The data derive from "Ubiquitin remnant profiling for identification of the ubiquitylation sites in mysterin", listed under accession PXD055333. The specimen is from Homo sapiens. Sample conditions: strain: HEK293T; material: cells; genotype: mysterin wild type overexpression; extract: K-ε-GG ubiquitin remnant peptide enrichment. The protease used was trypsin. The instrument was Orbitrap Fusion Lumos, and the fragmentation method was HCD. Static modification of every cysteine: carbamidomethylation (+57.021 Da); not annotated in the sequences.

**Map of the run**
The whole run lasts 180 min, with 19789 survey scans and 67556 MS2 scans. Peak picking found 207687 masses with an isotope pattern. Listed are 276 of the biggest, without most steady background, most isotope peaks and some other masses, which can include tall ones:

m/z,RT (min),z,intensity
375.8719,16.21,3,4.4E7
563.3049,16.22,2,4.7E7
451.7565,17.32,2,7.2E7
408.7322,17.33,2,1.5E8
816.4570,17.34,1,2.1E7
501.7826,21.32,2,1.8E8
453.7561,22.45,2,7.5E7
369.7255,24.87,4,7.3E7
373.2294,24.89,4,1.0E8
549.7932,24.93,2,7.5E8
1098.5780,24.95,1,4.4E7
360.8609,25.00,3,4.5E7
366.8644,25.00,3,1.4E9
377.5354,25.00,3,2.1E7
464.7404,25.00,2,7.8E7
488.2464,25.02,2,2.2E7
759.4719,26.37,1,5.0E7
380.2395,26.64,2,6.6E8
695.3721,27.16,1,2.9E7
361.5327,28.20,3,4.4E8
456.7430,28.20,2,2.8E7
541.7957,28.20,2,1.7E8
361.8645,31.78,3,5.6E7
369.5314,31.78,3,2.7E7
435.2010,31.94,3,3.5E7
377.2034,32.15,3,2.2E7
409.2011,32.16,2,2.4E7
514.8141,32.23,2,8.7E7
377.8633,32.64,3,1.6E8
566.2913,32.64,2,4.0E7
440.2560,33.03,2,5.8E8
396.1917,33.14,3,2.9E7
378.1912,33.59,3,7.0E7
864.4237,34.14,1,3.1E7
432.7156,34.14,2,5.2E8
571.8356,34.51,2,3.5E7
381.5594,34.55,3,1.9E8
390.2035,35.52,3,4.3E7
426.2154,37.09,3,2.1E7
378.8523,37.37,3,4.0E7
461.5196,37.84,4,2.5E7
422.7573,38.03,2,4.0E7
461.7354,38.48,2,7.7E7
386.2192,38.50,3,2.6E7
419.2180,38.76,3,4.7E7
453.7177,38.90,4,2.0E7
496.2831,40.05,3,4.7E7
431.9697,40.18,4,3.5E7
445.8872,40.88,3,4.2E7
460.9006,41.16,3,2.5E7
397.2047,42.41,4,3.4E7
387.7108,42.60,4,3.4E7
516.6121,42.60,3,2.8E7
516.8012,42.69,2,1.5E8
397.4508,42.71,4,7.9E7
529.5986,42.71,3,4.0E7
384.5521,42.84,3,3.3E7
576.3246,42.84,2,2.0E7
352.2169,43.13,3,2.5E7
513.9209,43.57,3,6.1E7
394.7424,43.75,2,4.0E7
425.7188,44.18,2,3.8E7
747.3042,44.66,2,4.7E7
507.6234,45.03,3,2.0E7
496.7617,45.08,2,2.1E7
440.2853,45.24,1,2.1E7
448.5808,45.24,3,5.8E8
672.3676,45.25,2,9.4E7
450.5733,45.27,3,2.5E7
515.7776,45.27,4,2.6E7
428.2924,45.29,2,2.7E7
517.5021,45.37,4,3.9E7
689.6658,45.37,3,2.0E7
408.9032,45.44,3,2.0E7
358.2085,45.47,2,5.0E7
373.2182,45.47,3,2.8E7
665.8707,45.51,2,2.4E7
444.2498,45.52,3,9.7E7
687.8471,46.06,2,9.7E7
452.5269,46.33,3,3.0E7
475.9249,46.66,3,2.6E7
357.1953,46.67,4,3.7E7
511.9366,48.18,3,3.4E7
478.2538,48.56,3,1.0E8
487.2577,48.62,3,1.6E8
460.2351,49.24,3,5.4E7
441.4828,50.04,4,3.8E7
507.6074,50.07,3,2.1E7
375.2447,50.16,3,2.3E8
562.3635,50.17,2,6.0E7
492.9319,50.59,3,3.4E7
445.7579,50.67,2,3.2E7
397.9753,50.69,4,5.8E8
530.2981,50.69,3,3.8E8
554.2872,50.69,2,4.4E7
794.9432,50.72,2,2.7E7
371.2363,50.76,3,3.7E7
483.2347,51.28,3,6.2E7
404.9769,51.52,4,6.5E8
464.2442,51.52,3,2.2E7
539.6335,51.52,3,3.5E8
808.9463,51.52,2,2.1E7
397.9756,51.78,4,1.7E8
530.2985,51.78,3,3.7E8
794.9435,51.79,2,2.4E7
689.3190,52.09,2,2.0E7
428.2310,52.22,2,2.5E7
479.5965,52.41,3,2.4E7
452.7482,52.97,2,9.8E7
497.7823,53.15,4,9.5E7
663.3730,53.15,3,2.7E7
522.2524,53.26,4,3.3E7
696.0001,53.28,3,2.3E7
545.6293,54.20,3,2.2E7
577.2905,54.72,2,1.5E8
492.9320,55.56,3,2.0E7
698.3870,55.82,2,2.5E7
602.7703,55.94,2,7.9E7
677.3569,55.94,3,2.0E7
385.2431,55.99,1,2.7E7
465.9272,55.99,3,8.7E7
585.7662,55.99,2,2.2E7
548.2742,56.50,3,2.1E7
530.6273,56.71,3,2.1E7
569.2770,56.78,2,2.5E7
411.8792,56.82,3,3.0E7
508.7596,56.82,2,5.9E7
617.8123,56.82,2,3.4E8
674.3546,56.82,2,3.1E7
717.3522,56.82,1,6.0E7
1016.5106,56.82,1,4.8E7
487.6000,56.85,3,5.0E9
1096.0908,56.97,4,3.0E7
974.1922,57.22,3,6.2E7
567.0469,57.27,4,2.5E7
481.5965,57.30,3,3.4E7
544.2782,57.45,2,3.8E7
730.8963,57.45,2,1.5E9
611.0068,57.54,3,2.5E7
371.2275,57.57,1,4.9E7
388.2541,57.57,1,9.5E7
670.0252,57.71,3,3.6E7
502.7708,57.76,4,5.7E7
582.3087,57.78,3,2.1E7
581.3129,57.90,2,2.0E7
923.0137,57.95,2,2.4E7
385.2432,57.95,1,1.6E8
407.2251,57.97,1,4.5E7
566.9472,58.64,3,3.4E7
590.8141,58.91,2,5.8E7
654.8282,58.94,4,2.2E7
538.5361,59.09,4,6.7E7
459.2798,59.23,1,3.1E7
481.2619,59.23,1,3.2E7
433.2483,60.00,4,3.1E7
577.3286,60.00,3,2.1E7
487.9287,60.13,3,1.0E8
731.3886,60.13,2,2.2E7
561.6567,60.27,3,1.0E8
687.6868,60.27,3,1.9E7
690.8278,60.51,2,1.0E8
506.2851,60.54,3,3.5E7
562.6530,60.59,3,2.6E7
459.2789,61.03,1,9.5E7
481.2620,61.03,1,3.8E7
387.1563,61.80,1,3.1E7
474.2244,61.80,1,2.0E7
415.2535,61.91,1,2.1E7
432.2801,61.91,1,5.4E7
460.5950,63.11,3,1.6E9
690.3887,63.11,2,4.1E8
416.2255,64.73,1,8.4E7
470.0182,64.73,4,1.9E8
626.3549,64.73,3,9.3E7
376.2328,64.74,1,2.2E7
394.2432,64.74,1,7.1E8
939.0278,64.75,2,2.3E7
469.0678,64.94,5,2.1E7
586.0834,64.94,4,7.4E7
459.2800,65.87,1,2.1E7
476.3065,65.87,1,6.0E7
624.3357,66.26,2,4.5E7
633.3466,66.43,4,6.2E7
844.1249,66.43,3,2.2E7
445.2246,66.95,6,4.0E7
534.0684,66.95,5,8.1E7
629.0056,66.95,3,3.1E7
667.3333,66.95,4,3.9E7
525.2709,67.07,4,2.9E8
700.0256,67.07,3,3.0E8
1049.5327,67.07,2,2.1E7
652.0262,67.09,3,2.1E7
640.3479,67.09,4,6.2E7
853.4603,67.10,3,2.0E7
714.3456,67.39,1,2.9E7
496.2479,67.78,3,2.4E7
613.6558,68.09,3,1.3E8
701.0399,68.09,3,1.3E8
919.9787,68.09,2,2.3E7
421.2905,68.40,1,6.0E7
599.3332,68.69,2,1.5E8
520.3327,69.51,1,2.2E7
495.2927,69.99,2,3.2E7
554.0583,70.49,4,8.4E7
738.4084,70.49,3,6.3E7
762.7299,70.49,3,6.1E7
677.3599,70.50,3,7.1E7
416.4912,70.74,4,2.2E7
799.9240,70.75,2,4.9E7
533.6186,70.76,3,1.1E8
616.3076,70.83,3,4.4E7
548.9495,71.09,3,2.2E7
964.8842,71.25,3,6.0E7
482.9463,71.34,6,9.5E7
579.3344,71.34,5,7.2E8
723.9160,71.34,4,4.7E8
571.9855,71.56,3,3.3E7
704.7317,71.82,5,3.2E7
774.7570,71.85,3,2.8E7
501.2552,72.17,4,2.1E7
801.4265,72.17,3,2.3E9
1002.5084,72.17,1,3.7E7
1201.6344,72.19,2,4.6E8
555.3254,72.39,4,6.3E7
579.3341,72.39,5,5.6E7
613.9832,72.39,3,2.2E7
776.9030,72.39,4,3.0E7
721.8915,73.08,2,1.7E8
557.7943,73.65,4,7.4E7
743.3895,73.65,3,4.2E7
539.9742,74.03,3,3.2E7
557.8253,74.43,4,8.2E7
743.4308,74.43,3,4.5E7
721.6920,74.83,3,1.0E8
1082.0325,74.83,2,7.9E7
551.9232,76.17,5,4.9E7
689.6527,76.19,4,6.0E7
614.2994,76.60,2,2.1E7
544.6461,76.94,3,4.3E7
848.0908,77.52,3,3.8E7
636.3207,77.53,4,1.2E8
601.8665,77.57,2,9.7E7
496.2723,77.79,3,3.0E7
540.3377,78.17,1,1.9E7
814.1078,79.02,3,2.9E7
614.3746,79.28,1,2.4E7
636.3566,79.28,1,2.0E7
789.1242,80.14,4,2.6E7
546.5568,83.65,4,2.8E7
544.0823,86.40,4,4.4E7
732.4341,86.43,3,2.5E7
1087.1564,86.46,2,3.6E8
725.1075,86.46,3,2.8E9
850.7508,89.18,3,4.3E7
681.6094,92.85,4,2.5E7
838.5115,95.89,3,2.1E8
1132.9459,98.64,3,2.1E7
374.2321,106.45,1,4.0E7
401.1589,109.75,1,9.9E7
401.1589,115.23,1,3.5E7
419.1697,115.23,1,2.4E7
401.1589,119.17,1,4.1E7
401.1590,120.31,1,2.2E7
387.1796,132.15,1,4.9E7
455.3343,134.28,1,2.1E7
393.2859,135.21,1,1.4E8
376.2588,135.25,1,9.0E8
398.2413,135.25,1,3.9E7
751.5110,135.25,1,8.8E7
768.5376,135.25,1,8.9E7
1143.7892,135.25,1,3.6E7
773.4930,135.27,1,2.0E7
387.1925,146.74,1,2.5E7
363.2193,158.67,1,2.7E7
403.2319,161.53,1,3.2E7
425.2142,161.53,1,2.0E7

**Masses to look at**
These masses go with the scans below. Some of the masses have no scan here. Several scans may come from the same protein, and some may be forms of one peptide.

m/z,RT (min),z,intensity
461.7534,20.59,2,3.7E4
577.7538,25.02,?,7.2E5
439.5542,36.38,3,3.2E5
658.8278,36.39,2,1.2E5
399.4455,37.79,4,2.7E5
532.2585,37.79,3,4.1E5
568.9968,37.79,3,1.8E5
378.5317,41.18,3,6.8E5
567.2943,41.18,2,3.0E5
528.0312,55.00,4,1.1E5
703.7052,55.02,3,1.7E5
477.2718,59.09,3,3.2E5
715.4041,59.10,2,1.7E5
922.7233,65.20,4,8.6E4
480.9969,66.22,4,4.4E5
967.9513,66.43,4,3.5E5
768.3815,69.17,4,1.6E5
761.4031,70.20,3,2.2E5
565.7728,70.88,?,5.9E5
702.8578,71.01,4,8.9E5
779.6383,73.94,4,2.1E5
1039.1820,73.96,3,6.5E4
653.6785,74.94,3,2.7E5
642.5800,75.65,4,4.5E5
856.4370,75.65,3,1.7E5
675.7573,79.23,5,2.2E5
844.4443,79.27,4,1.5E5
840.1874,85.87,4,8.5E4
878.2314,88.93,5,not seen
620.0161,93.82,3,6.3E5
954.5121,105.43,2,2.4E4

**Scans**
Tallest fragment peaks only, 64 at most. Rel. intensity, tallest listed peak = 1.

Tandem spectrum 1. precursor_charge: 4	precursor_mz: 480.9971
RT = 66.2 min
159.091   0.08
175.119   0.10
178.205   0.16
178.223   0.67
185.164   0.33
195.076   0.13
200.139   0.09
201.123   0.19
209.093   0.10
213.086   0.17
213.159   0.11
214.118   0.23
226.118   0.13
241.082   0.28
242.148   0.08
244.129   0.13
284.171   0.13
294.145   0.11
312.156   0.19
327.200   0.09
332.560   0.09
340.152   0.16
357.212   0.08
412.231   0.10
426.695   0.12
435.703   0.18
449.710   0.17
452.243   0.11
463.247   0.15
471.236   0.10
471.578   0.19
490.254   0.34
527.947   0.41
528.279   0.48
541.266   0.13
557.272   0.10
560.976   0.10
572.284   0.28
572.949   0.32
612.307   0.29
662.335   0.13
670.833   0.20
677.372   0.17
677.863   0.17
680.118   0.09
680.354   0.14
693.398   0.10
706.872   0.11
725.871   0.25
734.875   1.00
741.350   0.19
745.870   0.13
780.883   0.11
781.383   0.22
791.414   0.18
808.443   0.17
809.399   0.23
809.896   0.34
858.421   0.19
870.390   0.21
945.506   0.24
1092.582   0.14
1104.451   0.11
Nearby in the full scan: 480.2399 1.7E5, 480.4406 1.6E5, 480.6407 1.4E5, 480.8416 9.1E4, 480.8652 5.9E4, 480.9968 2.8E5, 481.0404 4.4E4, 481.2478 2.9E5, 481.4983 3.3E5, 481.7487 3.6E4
Leading candidate: (pyro)-QEVIDK(gg)LKEEAEQHK
How sure: more likely than not
Competing matches: (pyro)-QEVIDKLK(gg)EEAEQHK - less likely
Positional isomers that this scan does not fully resolve.
Protein: NF-kappa-B essential modulator (IKBKG, Q9Y6K9)
Peaks accounted for (first sequence):
a2	213.09
b2	241.08
y2	284.17
a3	312.16
b3	340.15
y3	412.23
y7-H2O++	426.70
y7++	435.70
y11+++	490.25
y12+++	527.95
y12+++ M+1	528.28
y4	541.27
y13+++	560.98
y5	612.31
y10++	677.37
y11-H2O++	725.87
y11++	734.88
y6	741.35
y12++	791.41
y7	870.39

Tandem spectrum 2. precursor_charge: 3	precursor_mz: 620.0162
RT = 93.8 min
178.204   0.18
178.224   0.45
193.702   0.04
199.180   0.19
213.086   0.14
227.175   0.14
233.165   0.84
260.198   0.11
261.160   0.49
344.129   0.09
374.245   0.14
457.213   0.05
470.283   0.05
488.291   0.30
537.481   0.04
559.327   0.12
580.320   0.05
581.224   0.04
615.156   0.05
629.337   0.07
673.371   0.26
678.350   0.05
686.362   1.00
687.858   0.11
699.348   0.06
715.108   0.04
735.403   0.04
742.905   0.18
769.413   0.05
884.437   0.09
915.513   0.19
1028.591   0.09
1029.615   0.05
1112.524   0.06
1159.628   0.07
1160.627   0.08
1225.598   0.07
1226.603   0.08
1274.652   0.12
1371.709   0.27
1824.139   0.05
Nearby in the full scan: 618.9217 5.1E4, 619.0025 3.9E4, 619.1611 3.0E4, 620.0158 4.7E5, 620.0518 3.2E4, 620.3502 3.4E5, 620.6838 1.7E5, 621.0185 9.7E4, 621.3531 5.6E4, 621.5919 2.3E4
Leading candidate: FLILPDMLK(gg)NAPMLK
How sure: almost certain
Competing matches: none
Protein: Small nuclear ribonucleoprotein Sm D3 (SNRPD3, P62318)
Peaks accounted for:
int. LI-CO	199.18
int. PD	213.09
int. LI	227.18
a2	233.17
y2	260.20
b2	261.16
int. PDM	344.13
b3	374.25
int. LPDM	457.21
y4-H2O	470.28
y4	488.29
y5	559.33
y9++	580.32
y6	673.37
y11++	686.36
int. PDMLK(gg)	699.35
y12++	742.91
y7	915.51
y8	1028.59
y9	1159.63
y9 M+1	1160.63
y10	1274.65
y11	1371.71

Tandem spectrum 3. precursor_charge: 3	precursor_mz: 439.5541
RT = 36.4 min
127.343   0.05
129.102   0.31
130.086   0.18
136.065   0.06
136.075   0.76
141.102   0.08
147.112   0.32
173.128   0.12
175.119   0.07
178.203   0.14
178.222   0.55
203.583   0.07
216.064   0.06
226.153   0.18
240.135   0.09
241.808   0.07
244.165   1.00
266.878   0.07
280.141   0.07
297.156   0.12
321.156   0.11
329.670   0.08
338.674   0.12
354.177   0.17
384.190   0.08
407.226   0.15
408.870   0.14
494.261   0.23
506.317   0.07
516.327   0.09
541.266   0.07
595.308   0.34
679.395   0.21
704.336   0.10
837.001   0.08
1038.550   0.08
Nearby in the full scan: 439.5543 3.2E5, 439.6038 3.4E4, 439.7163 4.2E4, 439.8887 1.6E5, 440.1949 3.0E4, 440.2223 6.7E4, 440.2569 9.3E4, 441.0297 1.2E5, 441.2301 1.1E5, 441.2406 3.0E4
Leading candidate: QK(gg)STYTSYPK
How sure: almost certain
Competing matches: none
Protein: Hepatocyte growth factor-regulated tyrosine kinase substrate (HGS, O14964)
Peaks accounted for:
y1-H2O	129.10
y1-NH3	130.09
Imm-Y	136.08
y1	147.11
y2-H2O	226.15
y2	244.17
b4++	280.14
b2-NH3	354.18
y3	407.23
y4	494.26
b4-H2O	541.27
y5	595.31
b5-H2O	704.34

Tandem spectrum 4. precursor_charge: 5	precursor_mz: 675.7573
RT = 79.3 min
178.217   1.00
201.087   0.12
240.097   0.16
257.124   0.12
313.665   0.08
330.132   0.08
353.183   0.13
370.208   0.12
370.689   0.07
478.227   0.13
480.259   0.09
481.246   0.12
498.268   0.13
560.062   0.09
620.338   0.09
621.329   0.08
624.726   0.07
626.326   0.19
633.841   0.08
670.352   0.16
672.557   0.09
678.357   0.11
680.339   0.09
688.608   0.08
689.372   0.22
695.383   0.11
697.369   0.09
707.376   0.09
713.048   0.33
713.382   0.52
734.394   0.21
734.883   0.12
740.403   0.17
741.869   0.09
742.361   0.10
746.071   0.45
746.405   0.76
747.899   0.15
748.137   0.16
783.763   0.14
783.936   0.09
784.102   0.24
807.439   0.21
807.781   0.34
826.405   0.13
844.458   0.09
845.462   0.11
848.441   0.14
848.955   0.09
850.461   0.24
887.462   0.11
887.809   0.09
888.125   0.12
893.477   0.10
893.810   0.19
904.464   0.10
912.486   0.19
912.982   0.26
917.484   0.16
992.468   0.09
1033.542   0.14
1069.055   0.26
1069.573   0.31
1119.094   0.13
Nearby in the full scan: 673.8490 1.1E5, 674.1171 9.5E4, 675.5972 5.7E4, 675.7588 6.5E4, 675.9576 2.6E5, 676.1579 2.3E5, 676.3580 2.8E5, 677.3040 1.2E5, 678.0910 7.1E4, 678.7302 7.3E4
Leading candidate: QQLQQAEEALVAK(gg)QEVIDKLKEEAEQHK
How sure: almost certain
Competing matches: none
Protein: NF-kappa-B essential modulator (IKBKG, Q9Y6K9)
Peaks accounted for:
b2-NH3	240.10
b2	257.12
int. AEE	330.13
b3-NH3	353.18
b3	370.21
b4-H2O	480.26
b4-NH3	481.25
b4	498.27
y10++	620.34
b5	626.33
b6-NH3	680.34
y16+++	689.37
b6	697.37
y17+++	713.05
y17+++ M+1	713.38
y12++	734.39
y18+++	746.07
y18+++ M+1	746.41
y19+++	783.76
y13++	783.94
y19+++ M+1	784.10
y20+++	807.44
b7	826.41
y14++	848.44
y21+++	850.46
y22+++	893.48
y22+++ M+1	893.81
y15++	912.49
y15++ M+1	912.98
y16++	1033.54
y17++	1069.06

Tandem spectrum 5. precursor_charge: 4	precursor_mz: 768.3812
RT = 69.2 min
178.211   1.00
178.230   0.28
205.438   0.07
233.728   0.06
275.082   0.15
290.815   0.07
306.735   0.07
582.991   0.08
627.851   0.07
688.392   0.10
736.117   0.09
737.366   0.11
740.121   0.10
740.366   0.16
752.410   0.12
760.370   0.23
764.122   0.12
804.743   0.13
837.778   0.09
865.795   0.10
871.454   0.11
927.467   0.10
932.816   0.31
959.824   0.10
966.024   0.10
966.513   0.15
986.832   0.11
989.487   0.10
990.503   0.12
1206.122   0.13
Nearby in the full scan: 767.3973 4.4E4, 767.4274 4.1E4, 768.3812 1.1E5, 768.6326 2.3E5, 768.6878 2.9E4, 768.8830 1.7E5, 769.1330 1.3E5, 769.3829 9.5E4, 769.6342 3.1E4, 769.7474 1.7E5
Leading candidate: NCGQTVHDEVANK(gg)QTMEELKDLLKR
How sure: about even
Competing matches: NCGQTVHDEVANKQTMEELKDLLK(gg)R - less likely; NCGQTVHDEVANKQTMEELK(gg)DLLKR - less likely
Positional isomers that this scan does not fully resolve.
Protein: Hepatocyte growth factor-regulated tyrosine kinase substrate (HGS, O14964), if the peptide is right
Peaks accounted for (first sequence):
b2	275.08
y12++	752.41
precursor-NH3++++	764.12
y23+++	932.82
y15++	966.02
y19++	1206.12

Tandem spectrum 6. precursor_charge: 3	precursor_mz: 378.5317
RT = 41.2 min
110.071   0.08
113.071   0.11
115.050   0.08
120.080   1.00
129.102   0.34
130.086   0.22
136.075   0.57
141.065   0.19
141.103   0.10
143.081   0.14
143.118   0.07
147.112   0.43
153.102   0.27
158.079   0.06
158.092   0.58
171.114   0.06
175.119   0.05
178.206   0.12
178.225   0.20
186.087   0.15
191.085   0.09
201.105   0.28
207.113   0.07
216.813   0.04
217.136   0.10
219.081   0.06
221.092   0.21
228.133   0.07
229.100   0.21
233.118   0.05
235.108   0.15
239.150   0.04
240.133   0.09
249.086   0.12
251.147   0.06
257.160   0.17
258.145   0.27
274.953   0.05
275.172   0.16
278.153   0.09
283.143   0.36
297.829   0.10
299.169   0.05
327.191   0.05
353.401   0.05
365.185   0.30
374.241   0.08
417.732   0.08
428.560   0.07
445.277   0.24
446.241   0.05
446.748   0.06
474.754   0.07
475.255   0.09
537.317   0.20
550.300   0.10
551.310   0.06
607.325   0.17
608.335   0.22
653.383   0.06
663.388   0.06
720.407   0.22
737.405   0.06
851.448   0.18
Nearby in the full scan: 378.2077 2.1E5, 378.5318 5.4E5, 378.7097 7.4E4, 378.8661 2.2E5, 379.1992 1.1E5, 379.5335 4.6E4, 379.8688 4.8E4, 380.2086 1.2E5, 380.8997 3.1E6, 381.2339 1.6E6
Leading candidate: NAPMLK(gg)SMK
How sure: almost certain
Competing matches: none
Protein: Small nuclear ribonucleoprotein Sm D3 (SNRPD3, P62318)
Peaks accounted for:
y1-H2O	129.10
y1-NH3	130.09
y1	147.11
a2	158.09
b2	186.09
y2	278.15
b3	283.14
y3	365.19
y7++	474.75
y4	607.33
y5	720.41
y6	851.45

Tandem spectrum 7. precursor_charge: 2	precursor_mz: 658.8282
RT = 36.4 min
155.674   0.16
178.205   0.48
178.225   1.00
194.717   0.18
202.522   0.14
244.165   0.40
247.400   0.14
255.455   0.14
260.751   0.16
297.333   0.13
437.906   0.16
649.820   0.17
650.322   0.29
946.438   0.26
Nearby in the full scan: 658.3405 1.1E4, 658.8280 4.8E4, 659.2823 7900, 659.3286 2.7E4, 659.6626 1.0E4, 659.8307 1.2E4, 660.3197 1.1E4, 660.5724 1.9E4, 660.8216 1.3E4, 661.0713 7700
Leading candidate: QK(gg)STYTSYPK
How sure: about even
Competing matches: none
Protein: Hepatocyte growth factor-regulated tyrosine kinase substrate (HGS, O14964), if the peptide is right
Peaks accounted for:
y2	244.17
precursor-H2O++	649.82
precursor-NH3++	650.32
y8	946.44

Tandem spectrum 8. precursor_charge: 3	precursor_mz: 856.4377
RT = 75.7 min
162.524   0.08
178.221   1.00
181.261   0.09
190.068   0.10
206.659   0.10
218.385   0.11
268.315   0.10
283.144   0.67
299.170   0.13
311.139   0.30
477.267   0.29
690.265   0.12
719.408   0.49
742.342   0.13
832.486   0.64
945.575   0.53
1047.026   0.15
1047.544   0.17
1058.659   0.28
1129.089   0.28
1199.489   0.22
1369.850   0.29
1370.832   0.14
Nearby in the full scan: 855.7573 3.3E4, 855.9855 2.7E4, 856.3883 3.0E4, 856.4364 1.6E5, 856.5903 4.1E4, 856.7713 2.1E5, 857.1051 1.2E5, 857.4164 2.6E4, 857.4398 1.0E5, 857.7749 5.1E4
Leading candidate: FYFQCEGHEPTLLLIK(gg)TTQK
How sure: highly likely
Competing matches: none
Protein: TBC1 domain family member 24 (TBC1D24, Q9ULP9)
Peaks accounted for:
a2	283.14
b2	311.14
y4	477.27
b11-NH3++	690.27
y5	719.41
y6	832.49
y7	945.58
y17-NH3++	1047.03
y8	1058.66
y18++	1129.09
y11	1369.85

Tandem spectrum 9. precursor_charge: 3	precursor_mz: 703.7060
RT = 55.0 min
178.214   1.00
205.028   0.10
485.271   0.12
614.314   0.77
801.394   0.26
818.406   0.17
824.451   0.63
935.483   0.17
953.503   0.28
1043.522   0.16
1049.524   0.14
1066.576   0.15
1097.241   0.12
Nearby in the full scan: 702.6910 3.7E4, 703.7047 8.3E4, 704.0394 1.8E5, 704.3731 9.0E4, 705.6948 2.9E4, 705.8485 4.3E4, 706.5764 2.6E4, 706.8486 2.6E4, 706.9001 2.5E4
Leading candidate: KGQEVCVK(gg)IEPIPGESPK
How sure: highly likely
Competing matches: none
Protein: Eukaryotic translation initiation factor 5B (EIF5B, O60841)
Peaks accounted for:
int. K(gg)IE	485.27
y6	614.31
b7	801.39
y8	824.45
y9-H2O	935.48
y9	953.50
b8	1043.52
y10	1066.58

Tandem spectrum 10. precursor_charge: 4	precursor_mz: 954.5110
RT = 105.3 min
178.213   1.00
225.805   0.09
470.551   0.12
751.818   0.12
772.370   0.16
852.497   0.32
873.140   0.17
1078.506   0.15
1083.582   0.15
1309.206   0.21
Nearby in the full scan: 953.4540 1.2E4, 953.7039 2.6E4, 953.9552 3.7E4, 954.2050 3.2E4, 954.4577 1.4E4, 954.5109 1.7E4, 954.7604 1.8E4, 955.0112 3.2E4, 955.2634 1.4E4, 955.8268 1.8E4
Leading candidate: EALAQCVLAEIPQQVVGYFNTYK(gg)LLPPKNPATK
How sure: about even
Competing matches: none
Protein: Copine-3 (CPNE3, O75131), if the peptide is right
Peaks accounted for:
b7	772.37
y8	852.50
y22+++	873.14
y22++	1309.21

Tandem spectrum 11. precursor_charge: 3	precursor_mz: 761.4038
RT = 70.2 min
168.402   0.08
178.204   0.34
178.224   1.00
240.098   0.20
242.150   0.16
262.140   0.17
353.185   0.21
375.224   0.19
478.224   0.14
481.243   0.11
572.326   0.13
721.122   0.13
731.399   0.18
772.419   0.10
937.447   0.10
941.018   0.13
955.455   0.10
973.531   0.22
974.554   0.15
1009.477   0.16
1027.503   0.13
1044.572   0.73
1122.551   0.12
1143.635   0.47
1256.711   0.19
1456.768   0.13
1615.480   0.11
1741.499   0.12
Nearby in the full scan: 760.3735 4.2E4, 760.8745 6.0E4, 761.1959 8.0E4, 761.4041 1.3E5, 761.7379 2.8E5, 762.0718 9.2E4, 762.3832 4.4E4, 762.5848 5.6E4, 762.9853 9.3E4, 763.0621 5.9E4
Leading candidate: QQLQQAEEALVAK(gg)QEVIDK
How sure: highly likely
Competing matches: none
Protein: NF-kappa-B essential modulator (IKBKG, Q9Y6K9)
Peaks accounted for:
b2-NH3	240.10
int. QL	242.15
y2	262.14
b3-NH3	353.19
y3	375.22
b4-NH3	481.24
y9++	572.33
y6	731.40
b8-H2O	937.45
b8	955.46
y7	973.53
b9-NH3	1009.48
y8	1044.57
b10-NH3	1122.55
y9	1143.64
y10	1256.71

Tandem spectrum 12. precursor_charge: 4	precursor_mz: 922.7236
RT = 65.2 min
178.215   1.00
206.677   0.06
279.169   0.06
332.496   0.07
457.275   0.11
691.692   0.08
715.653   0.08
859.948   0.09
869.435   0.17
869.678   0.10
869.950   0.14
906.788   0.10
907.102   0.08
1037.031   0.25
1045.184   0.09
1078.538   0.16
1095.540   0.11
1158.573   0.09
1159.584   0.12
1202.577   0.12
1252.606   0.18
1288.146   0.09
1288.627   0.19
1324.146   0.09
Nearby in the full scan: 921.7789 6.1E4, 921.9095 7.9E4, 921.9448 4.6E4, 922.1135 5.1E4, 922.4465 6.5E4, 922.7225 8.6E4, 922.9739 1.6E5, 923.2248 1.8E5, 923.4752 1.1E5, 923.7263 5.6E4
Leading candidate: TIK(gg)VTTAAAAAATSQDPEQHLTELREPAPGTNQR
How sure: about even
Competing matches: none
Protein: COP9 signalosome complex subunit 7a (COPS7A, Q9UBW8), if the peptide is right
Peaks accounted for:
b3	457.28
y18+++	691.69
y15++	859.95
y18++	1037.03
y20++	1158.57
y22++	1252.61
y23++	1288.15

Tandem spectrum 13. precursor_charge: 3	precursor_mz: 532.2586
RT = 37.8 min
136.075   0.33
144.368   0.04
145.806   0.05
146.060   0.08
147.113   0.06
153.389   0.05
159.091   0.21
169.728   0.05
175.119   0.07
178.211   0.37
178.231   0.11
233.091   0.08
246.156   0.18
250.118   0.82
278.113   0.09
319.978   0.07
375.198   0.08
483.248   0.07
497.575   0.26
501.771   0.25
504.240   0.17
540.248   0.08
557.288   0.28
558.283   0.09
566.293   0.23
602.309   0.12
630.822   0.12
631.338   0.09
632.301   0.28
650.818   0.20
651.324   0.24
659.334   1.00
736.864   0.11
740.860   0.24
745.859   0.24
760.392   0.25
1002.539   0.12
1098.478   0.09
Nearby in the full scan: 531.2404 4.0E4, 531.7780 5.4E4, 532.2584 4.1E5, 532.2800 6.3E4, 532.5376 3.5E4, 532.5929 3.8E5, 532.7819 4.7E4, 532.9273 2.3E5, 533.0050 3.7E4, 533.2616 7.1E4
Leading candidate: NYWEK(gg)KQEEAR
How sure: highly likely
Competing matches: none
Protein: Hepatocyte growth factor-regulated tyrosine kinase substrate (HGS, O14964)
Peaks accounted for:
Imm-Y	136.08
Imm-W	159.09
y1	175.12
y2	246.16
a2	250.12
b2	278.11
y3	375.20
y7++	501.77
y4	504.24
y8-H2O++	557.29
y8++	566.29
y5	632.30
y9-NH3++	650.82
y9-NH3++ M+1	651.32
y9++	659.33
y10++	740.86
y6	760.39
y7	1002.54

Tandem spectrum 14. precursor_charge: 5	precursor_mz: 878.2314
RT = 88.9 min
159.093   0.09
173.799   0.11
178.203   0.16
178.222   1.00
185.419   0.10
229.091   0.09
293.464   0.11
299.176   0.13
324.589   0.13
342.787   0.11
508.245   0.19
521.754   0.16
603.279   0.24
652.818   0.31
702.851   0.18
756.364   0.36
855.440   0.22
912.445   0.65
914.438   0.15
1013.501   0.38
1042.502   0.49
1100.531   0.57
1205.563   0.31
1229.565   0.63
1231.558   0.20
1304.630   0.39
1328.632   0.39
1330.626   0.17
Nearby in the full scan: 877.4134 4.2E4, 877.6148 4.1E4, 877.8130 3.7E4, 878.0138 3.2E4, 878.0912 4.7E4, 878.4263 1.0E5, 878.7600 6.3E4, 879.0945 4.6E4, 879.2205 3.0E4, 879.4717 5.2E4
Leading candidate: not identified

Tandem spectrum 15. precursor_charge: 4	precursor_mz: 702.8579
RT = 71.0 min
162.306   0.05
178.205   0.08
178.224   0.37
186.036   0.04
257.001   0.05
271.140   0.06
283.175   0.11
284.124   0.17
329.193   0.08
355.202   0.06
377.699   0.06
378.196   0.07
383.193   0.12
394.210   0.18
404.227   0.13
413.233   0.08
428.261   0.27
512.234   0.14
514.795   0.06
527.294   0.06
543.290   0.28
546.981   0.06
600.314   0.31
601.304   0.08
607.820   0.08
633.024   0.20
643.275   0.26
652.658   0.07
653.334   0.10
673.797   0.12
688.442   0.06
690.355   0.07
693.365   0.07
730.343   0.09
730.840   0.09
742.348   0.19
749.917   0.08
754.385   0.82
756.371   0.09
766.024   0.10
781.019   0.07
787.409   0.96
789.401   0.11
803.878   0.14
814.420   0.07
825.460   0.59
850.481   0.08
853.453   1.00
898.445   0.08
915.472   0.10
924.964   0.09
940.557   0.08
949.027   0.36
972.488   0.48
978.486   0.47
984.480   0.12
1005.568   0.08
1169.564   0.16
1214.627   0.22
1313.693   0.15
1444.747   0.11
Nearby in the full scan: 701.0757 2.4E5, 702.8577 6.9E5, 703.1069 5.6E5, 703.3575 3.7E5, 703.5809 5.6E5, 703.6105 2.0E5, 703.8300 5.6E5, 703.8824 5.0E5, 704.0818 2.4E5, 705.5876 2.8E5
Leading candidate: RTEGVGPGVPGEVEMVK(gg)GQPFDVGPR
How sure: almost certain
Competing matches: none
Protein: Mitogen-activated protein kinase 3 (MAPK3, P27361)
Peaks accounted for:
int. PGE	284.12
y3	329.19
b8++	377.70
int. VPGE	383.19
y7++	394.21
y4	428.26
int. PGEVE	512.23
int. VK(gg)GQ	527.29
b5	543.29
b6	600.31
y15+++	601.30
y10++	607.82
int. PGEVEM	643.28
y17+++	652.66
y6	690.36
b8	754.39
y7	787.41
a9	825.46
b9	853.45
y8-NH3	898.45
y8	915.47
y9	972.49
y17++	978.49
y10	1214.63
y11	1313.69
y12	1444.75

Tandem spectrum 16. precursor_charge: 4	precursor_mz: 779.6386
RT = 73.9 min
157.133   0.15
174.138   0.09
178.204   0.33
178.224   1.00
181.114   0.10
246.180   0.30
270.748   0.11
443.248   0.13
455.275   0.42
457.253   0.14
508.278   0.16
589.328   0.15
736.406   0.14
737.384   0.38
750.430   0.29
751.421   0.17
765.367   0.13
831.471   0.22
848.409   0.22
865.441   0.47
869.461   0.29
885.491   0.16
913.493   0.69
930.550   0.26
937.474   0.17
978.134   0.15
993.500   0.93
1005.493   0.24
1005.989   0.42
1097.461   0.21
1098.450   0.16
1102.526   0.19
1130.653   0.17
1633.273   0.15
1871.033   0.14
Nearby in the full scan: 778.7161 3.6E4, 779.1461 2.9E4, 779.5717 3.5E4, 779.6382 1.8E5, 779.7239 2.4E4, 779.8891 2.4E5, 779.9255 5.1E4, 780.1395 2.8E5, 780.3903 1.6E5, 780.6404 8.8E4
Leading candidate: ALNRPPTYPTK(gg)YFGCELGAQTQFDVK
How sure: highly likely
Competing matches: none
Protein: Eukaryotic translation initiation factor 5 (EIF5, P55010)
Peaks accounted for:
a2	157.13
y2	246.18
b4	455.28
b8++	457.25
y4	508.28
y6	737.38
b7	750.43
y7-NH3	848.41
y7	865.44
a8	885.49
b8	913.49
y9	993.50
b16++	1005.49
b16++ M+1	1005.99

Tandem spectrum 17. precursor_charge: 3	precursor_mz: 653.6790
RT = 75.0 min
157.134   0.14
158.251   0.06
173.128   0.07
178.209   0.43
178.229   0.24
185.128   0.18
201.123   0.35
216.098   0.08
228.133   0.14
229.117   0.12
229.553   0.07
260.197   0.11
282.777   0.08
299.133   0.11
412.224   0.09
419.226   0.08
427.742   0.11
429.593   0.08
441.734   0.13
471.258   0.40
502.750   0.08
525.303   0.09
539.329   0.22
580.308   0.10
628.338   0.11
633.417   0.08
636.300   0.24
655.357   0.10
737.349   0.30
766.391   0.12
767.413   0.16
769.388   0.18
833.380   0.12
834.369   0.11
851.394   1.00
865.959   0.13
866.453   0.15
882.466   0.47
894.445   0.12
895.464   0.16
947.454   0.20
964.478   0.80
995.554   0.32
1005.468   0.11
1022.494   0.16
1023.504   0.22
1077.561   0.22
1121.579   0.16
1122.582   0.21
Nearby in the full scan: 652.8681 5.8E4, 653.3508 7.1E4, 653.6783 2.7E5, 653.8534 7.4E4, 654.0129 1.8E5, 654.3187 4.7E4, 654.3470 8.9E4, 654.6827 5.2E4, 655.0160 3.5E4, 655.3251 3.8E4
Leading candidate: DLK(gg)PSNLLLNTTCDLK
How sure: about even
Competing matches: DLK(gg)PSNLLINTTCDLK - about even
I/L variants: identical fragment masses.
Protein: Mitogen-activated protein kinase 3 (MAPK3, P27361) (or a close relative)
Peaks accounted for (first sequence):
a2	201.12
int. NT	216.10
int. NL	228.13
b2	229.12
y2	260.20
int. PSN	299.13
b7++	441.73
b3	471.26
int. PSNLL	525.30
y5	636.30
y6	737.35
b6	769.39
y7-H2O	833.38
y7-NH3	834.37
y7	851.39
y14++	865.96
b7	882.47
y8-NH3	947.45
y8	964.48
b8	995.55
y9	1077.56

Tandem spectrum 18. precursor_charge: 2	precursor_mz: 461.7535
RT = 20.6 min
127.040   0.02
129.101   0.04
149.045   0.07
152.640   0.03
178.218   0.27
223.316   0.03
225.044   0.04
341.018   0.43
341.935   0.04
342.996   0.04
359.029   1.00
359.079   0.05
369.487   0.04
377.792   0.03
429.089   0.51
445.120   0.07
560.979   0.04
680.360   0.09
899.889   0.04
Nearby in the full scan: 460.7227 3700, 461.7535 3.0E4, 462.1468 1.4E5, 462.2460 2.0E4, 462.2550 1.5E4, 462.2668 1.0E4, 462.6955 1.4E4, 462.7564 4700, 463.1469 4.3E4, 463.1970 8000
Leading candidate: KNEEFKK
How sure: about even
Competing matches: none
Protein: Targeting protein for Xklp2 (TPX2, Q9ULW0), if the peptide is right
Peaks accounted for:
y1-H2O	129.10
y5	680.36

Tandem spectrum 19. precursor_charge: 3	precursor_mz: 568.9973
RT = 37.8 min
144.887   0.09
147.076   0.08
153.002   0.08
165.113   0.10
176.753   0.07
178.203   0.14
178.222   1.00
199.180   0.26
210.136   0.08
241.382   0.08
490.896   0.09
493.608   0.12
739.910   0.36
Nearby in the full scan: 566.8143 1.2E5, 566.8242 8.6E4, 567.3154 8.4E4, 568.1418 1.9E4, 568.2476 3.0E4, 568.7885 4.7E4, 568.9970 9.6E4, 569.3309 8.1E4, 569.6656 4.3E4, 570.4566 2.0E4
Leading candidate: LLPPKNPATK(gg)QQKQ
How sure: less likely
Competing matches: LLPPKNPATKQQK(gg)Q - less likely; LLPPK(gg)NPATKQQKQ - less likely
Positional isomers that this scan does not fully resolve.
Protein: Copine-3 (CPNE3, O75131), if the peptide is right
Peaks accounted for (first sequence):
y1	147.08
a2	199.18
y12+++	493.61
y12++	739.91

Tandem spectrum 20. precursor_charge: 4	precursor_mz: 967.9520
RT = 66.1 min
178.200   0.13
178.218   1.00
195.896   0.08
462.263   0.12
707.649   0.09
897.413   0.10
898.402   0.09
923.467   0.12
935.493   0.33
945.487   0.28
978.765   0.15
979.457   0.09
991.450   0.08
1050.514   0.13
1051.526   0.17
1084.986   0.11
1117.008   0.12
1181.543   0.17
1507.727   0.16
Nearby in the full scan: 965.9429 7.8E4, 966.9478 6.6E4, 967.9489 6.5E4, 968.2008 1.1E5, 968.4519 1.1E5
Leading candidate: no reliable match

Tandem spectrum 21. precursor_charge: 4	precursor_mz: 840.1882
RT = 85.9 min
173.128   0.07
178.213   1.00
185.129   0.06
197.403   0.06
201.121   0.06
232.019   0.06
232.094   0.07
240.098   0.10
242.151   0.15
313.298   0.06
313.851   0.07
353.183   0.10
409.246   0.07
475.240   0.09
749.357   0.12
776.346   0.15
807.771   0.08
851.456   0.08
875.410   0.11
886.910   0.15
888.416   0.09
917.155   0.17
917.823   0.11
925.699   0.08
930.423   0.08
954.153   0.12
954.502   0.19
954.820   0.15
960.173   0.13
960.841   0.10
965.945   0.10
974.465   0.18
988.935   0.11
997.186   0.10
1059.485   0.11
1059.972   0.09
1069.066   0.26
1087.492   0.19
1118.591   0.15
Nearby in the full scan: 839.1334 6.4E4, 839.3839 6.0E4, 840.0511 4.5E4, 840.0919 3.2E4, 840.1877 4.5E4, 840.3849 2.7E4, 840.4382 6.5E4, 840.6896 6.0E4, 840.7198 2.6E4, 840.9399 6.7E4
Leading candidate: (pyro)-QQLQQAEEALVAKQEVIDKLK(gg)EEAEQHK
How sure: less likely
Competing matches: (pyro)-QQLQQAEEALVAK(gg)QEVIDKLKEEAEQHK - less likely; (pyro)-QQLQQAEEALVAKQEVIDK(gg)LKEEAEQHK - less likely
Positional isomers that this scan does not fully resolve.
Protein: NF-kappa-B essential modulator (IKBKG, Q9Y6K9), if the peptide is right
Peaks accounted for (first sequence):
b2	240.10
b3	353.18
y23+++	917.16
y17++	1069.07
y18++	1118.59

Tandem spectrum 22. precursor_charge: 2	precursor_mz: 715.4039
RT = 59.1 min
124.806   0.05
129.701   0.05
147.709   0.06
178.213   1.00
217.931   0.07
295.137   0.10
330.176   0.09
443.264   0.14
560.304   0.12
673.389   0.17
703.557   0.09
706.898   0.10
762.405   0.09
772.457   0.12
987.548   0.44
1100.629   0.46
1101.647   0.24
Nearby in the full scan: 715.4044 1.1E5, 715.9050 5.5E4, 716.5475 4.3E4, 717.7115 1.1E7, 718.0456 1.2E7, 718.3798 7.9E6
Leading candidate: SK(gg)ISQVLGNEIK
How sure: highly likely
Competing matches: none
Protein: Tumor protein p53-inducible protein 11 (TP53I11, O14683)
Peaks accounted for:
b2	330.18
b3	443.26
y5	560.30
y6	673.39
precursor-NH3++	706.90
y7	772.46
y9	987.55
y10	1100.63

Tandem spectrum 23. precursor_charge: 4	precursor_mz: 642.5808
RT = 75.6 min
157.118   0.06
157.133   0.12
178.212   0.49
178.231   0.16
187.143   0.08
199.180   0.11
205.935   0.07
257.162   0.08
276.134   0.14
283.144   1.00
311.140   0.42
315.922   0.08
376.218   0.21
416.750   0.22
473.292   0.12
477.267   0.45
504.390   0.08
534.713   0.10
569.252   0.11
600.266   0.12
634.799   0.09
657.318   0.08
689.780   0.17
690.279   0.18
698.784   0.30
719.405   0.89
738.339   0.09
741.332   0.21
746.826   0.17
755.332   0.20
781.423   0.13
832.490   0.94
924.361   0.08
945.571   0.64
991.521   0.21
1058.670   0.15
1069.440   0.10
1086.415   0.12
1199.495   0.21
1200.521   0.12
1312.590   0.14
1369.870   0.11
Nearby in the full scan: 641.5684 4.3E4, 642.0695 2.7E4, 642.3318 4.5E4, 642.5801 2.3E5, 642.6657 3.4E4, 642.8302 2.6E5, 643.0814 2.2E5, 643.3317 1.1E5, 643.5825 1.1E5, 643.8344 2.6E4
Same neutral mass as scan 8, in a different charge state and at about the same time. The peaks in common include that scan's b2, y4, y5, y6, y7 and y8.
Leading candidate: FYFQCEGHEPTLLLIK(gg)TTQK
How sure: almost certain
Competing matches: none
Protein: TBC1 domain family member 24 (TBC1D24, Q9ULP9)
Peaks accounted for:
y2-H2O	257.16
int. FQ	276.13
a2	283.14
b2	311.14
y3	376.22
y6++	416.75
y7++	473.29
y4	477.27
b11-H2O++	689.78
b11-NH3++	690.28
b11++	698.78
y5	719.41
b12-NH3++	746.83
b12++	755.33
y6	832.49
y7	945.57
y16++	991.52
y8	1058.67

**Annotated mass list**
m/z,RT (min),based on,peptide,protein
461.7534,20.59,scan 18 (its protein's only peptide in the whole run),KNEEFKK (only a guess),"TPX2, if the peptide is right (rests on one peptide)"
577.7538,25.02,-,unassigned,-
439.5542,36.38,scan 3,QK(gg)STYTSYPK,HGS
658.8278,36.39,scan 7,QK(gg)STYTSYPK (uncertain),"HGS, if the peptide is right"
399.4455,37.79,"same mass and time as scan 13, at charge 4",NYWEK(gg)KQEEAR,HGS
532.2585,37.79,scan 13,NYWEK(gg)KQEEAR,HGS
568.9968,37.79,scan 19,LLPPKNPATK(gg)QQKQ (only a guess),"CPNE3, if the peptide is right"
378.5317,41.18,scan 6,NAPMLK(gg)SMK,SNRPD3
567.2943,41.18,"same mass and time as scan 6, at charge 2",NAPMLK(gg)SMK,SNRPD3
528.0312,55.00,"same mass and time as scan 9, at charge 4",KGQEVCVK(gg)IEPIPGESPK,EIF5B
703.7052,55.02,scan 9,KGQEVCVK(gg)IEPIPGESPK,EIF5B
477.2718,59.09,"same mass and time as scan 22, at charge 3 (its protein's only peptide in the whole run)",SK(gg)ISQVLGNEIK,TP53I11 (rests on one peptide)
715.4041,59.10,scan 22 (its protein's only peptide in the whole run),SK(gg)ISQVLGNEIK,TP53I11 (rests on one peptide)
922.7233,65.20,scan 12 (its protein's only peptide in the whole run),TIK(gg)VTTAAAAAATSQDPEQHLTELREPAPGTNQR (uncertain),"COPS7A, if the peptide is right (rests on one peptide)"
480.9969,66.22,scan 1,(pyro)-QEVIDK(gg)LKEEAEQHK (site uncertain),IKBKG
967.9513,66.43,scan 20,unassigned,-
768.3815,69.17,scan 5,NCGQTVHDEVANK(gg)QTMEELKDLLKR (only a guess),"HGS, if the peptide is right"
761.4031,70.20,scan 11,QQLQQAEEALVAK(gg)QEVIDK,IKBKG
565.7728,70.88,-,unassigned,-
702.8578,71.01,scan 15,RTEGVGPGVPGEVEMVK(gg)GQPFDVGPR,MAPK3
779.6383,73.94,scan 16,ALNRPPTYPTK(gg)YFGCELGAQTQFDVK,EIF5
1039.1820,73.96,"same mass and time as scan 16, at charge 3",ALNRPPTYPTK(gg)YFGCELGAQTQFDVK,EIF5
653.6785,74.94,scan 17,DLK(gg)PSNLLLNTTCDLK (I or L uncertain),MAPK3 (or a close relative)
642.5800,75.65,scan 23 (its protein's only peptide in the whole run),FYFQCEGHEPTLLLIK(gg)TTQK,TBC1D24 (rests on one peptide)
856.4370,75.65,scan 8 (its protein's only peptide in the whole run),FYFQCEGHEPTLLLIK(gg)TTQK,TBC1D24 (rests on one peptide)
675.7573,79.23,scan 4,QQLQQAEEALVAK(gg)QEVIDKLKEEAEQHK,IKBKG
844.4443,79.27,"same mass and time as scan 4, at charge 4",QQLQQAEEALVAK(gg)QEVIDKLKEEAEQHK,IKBKG
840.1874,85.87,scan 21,(pyro)-QQLQQAEEALVAKQEVIDKLK(gg)EEAEQHK (only a guess),"IKBKG, if the peptide is right"
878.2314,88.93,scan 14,unassigned,-
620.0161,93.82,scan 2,FLILPDMLK(gg)NAPMLK,SNRPD3
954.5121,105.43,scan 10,EALAQCVLAEIPQQVVGYFNTYK(gg)LLPPKNPATK (uncertain),"CPNE3, if the peptide is right"

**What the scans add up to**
- Scans 1, 4 and 11: 3 peptides of NF-kappa-B essential modulator (IKBKG, Q9Y6K9). These scans cover residues 265-292 of its 419 residues. Scan 21 may belong here too.
- Scans 2 and 6: 2 peptides of Small nuclear ribonucleoprotein Sm D3 (SNRPD3, P62318). These scans cover residues 70-87 of its 126 residues.
- Scans 3 and 13: 2 peptides of Hepatocyte growth factor-regulated tyrosine kinase substrate (HGS, O14964). These scans cover residues 282-291 and 333-343 of its 777 residues. Scans 5 and 7 may belong here too.
- Scans 15 and 17: 2 peptides of Mitogen-activated protein kinase 3 (MAPK3, P27361). These scans cover residues 16-41 and 166-181 of its 379 residues. 1 of the peptides could also come from a close relative.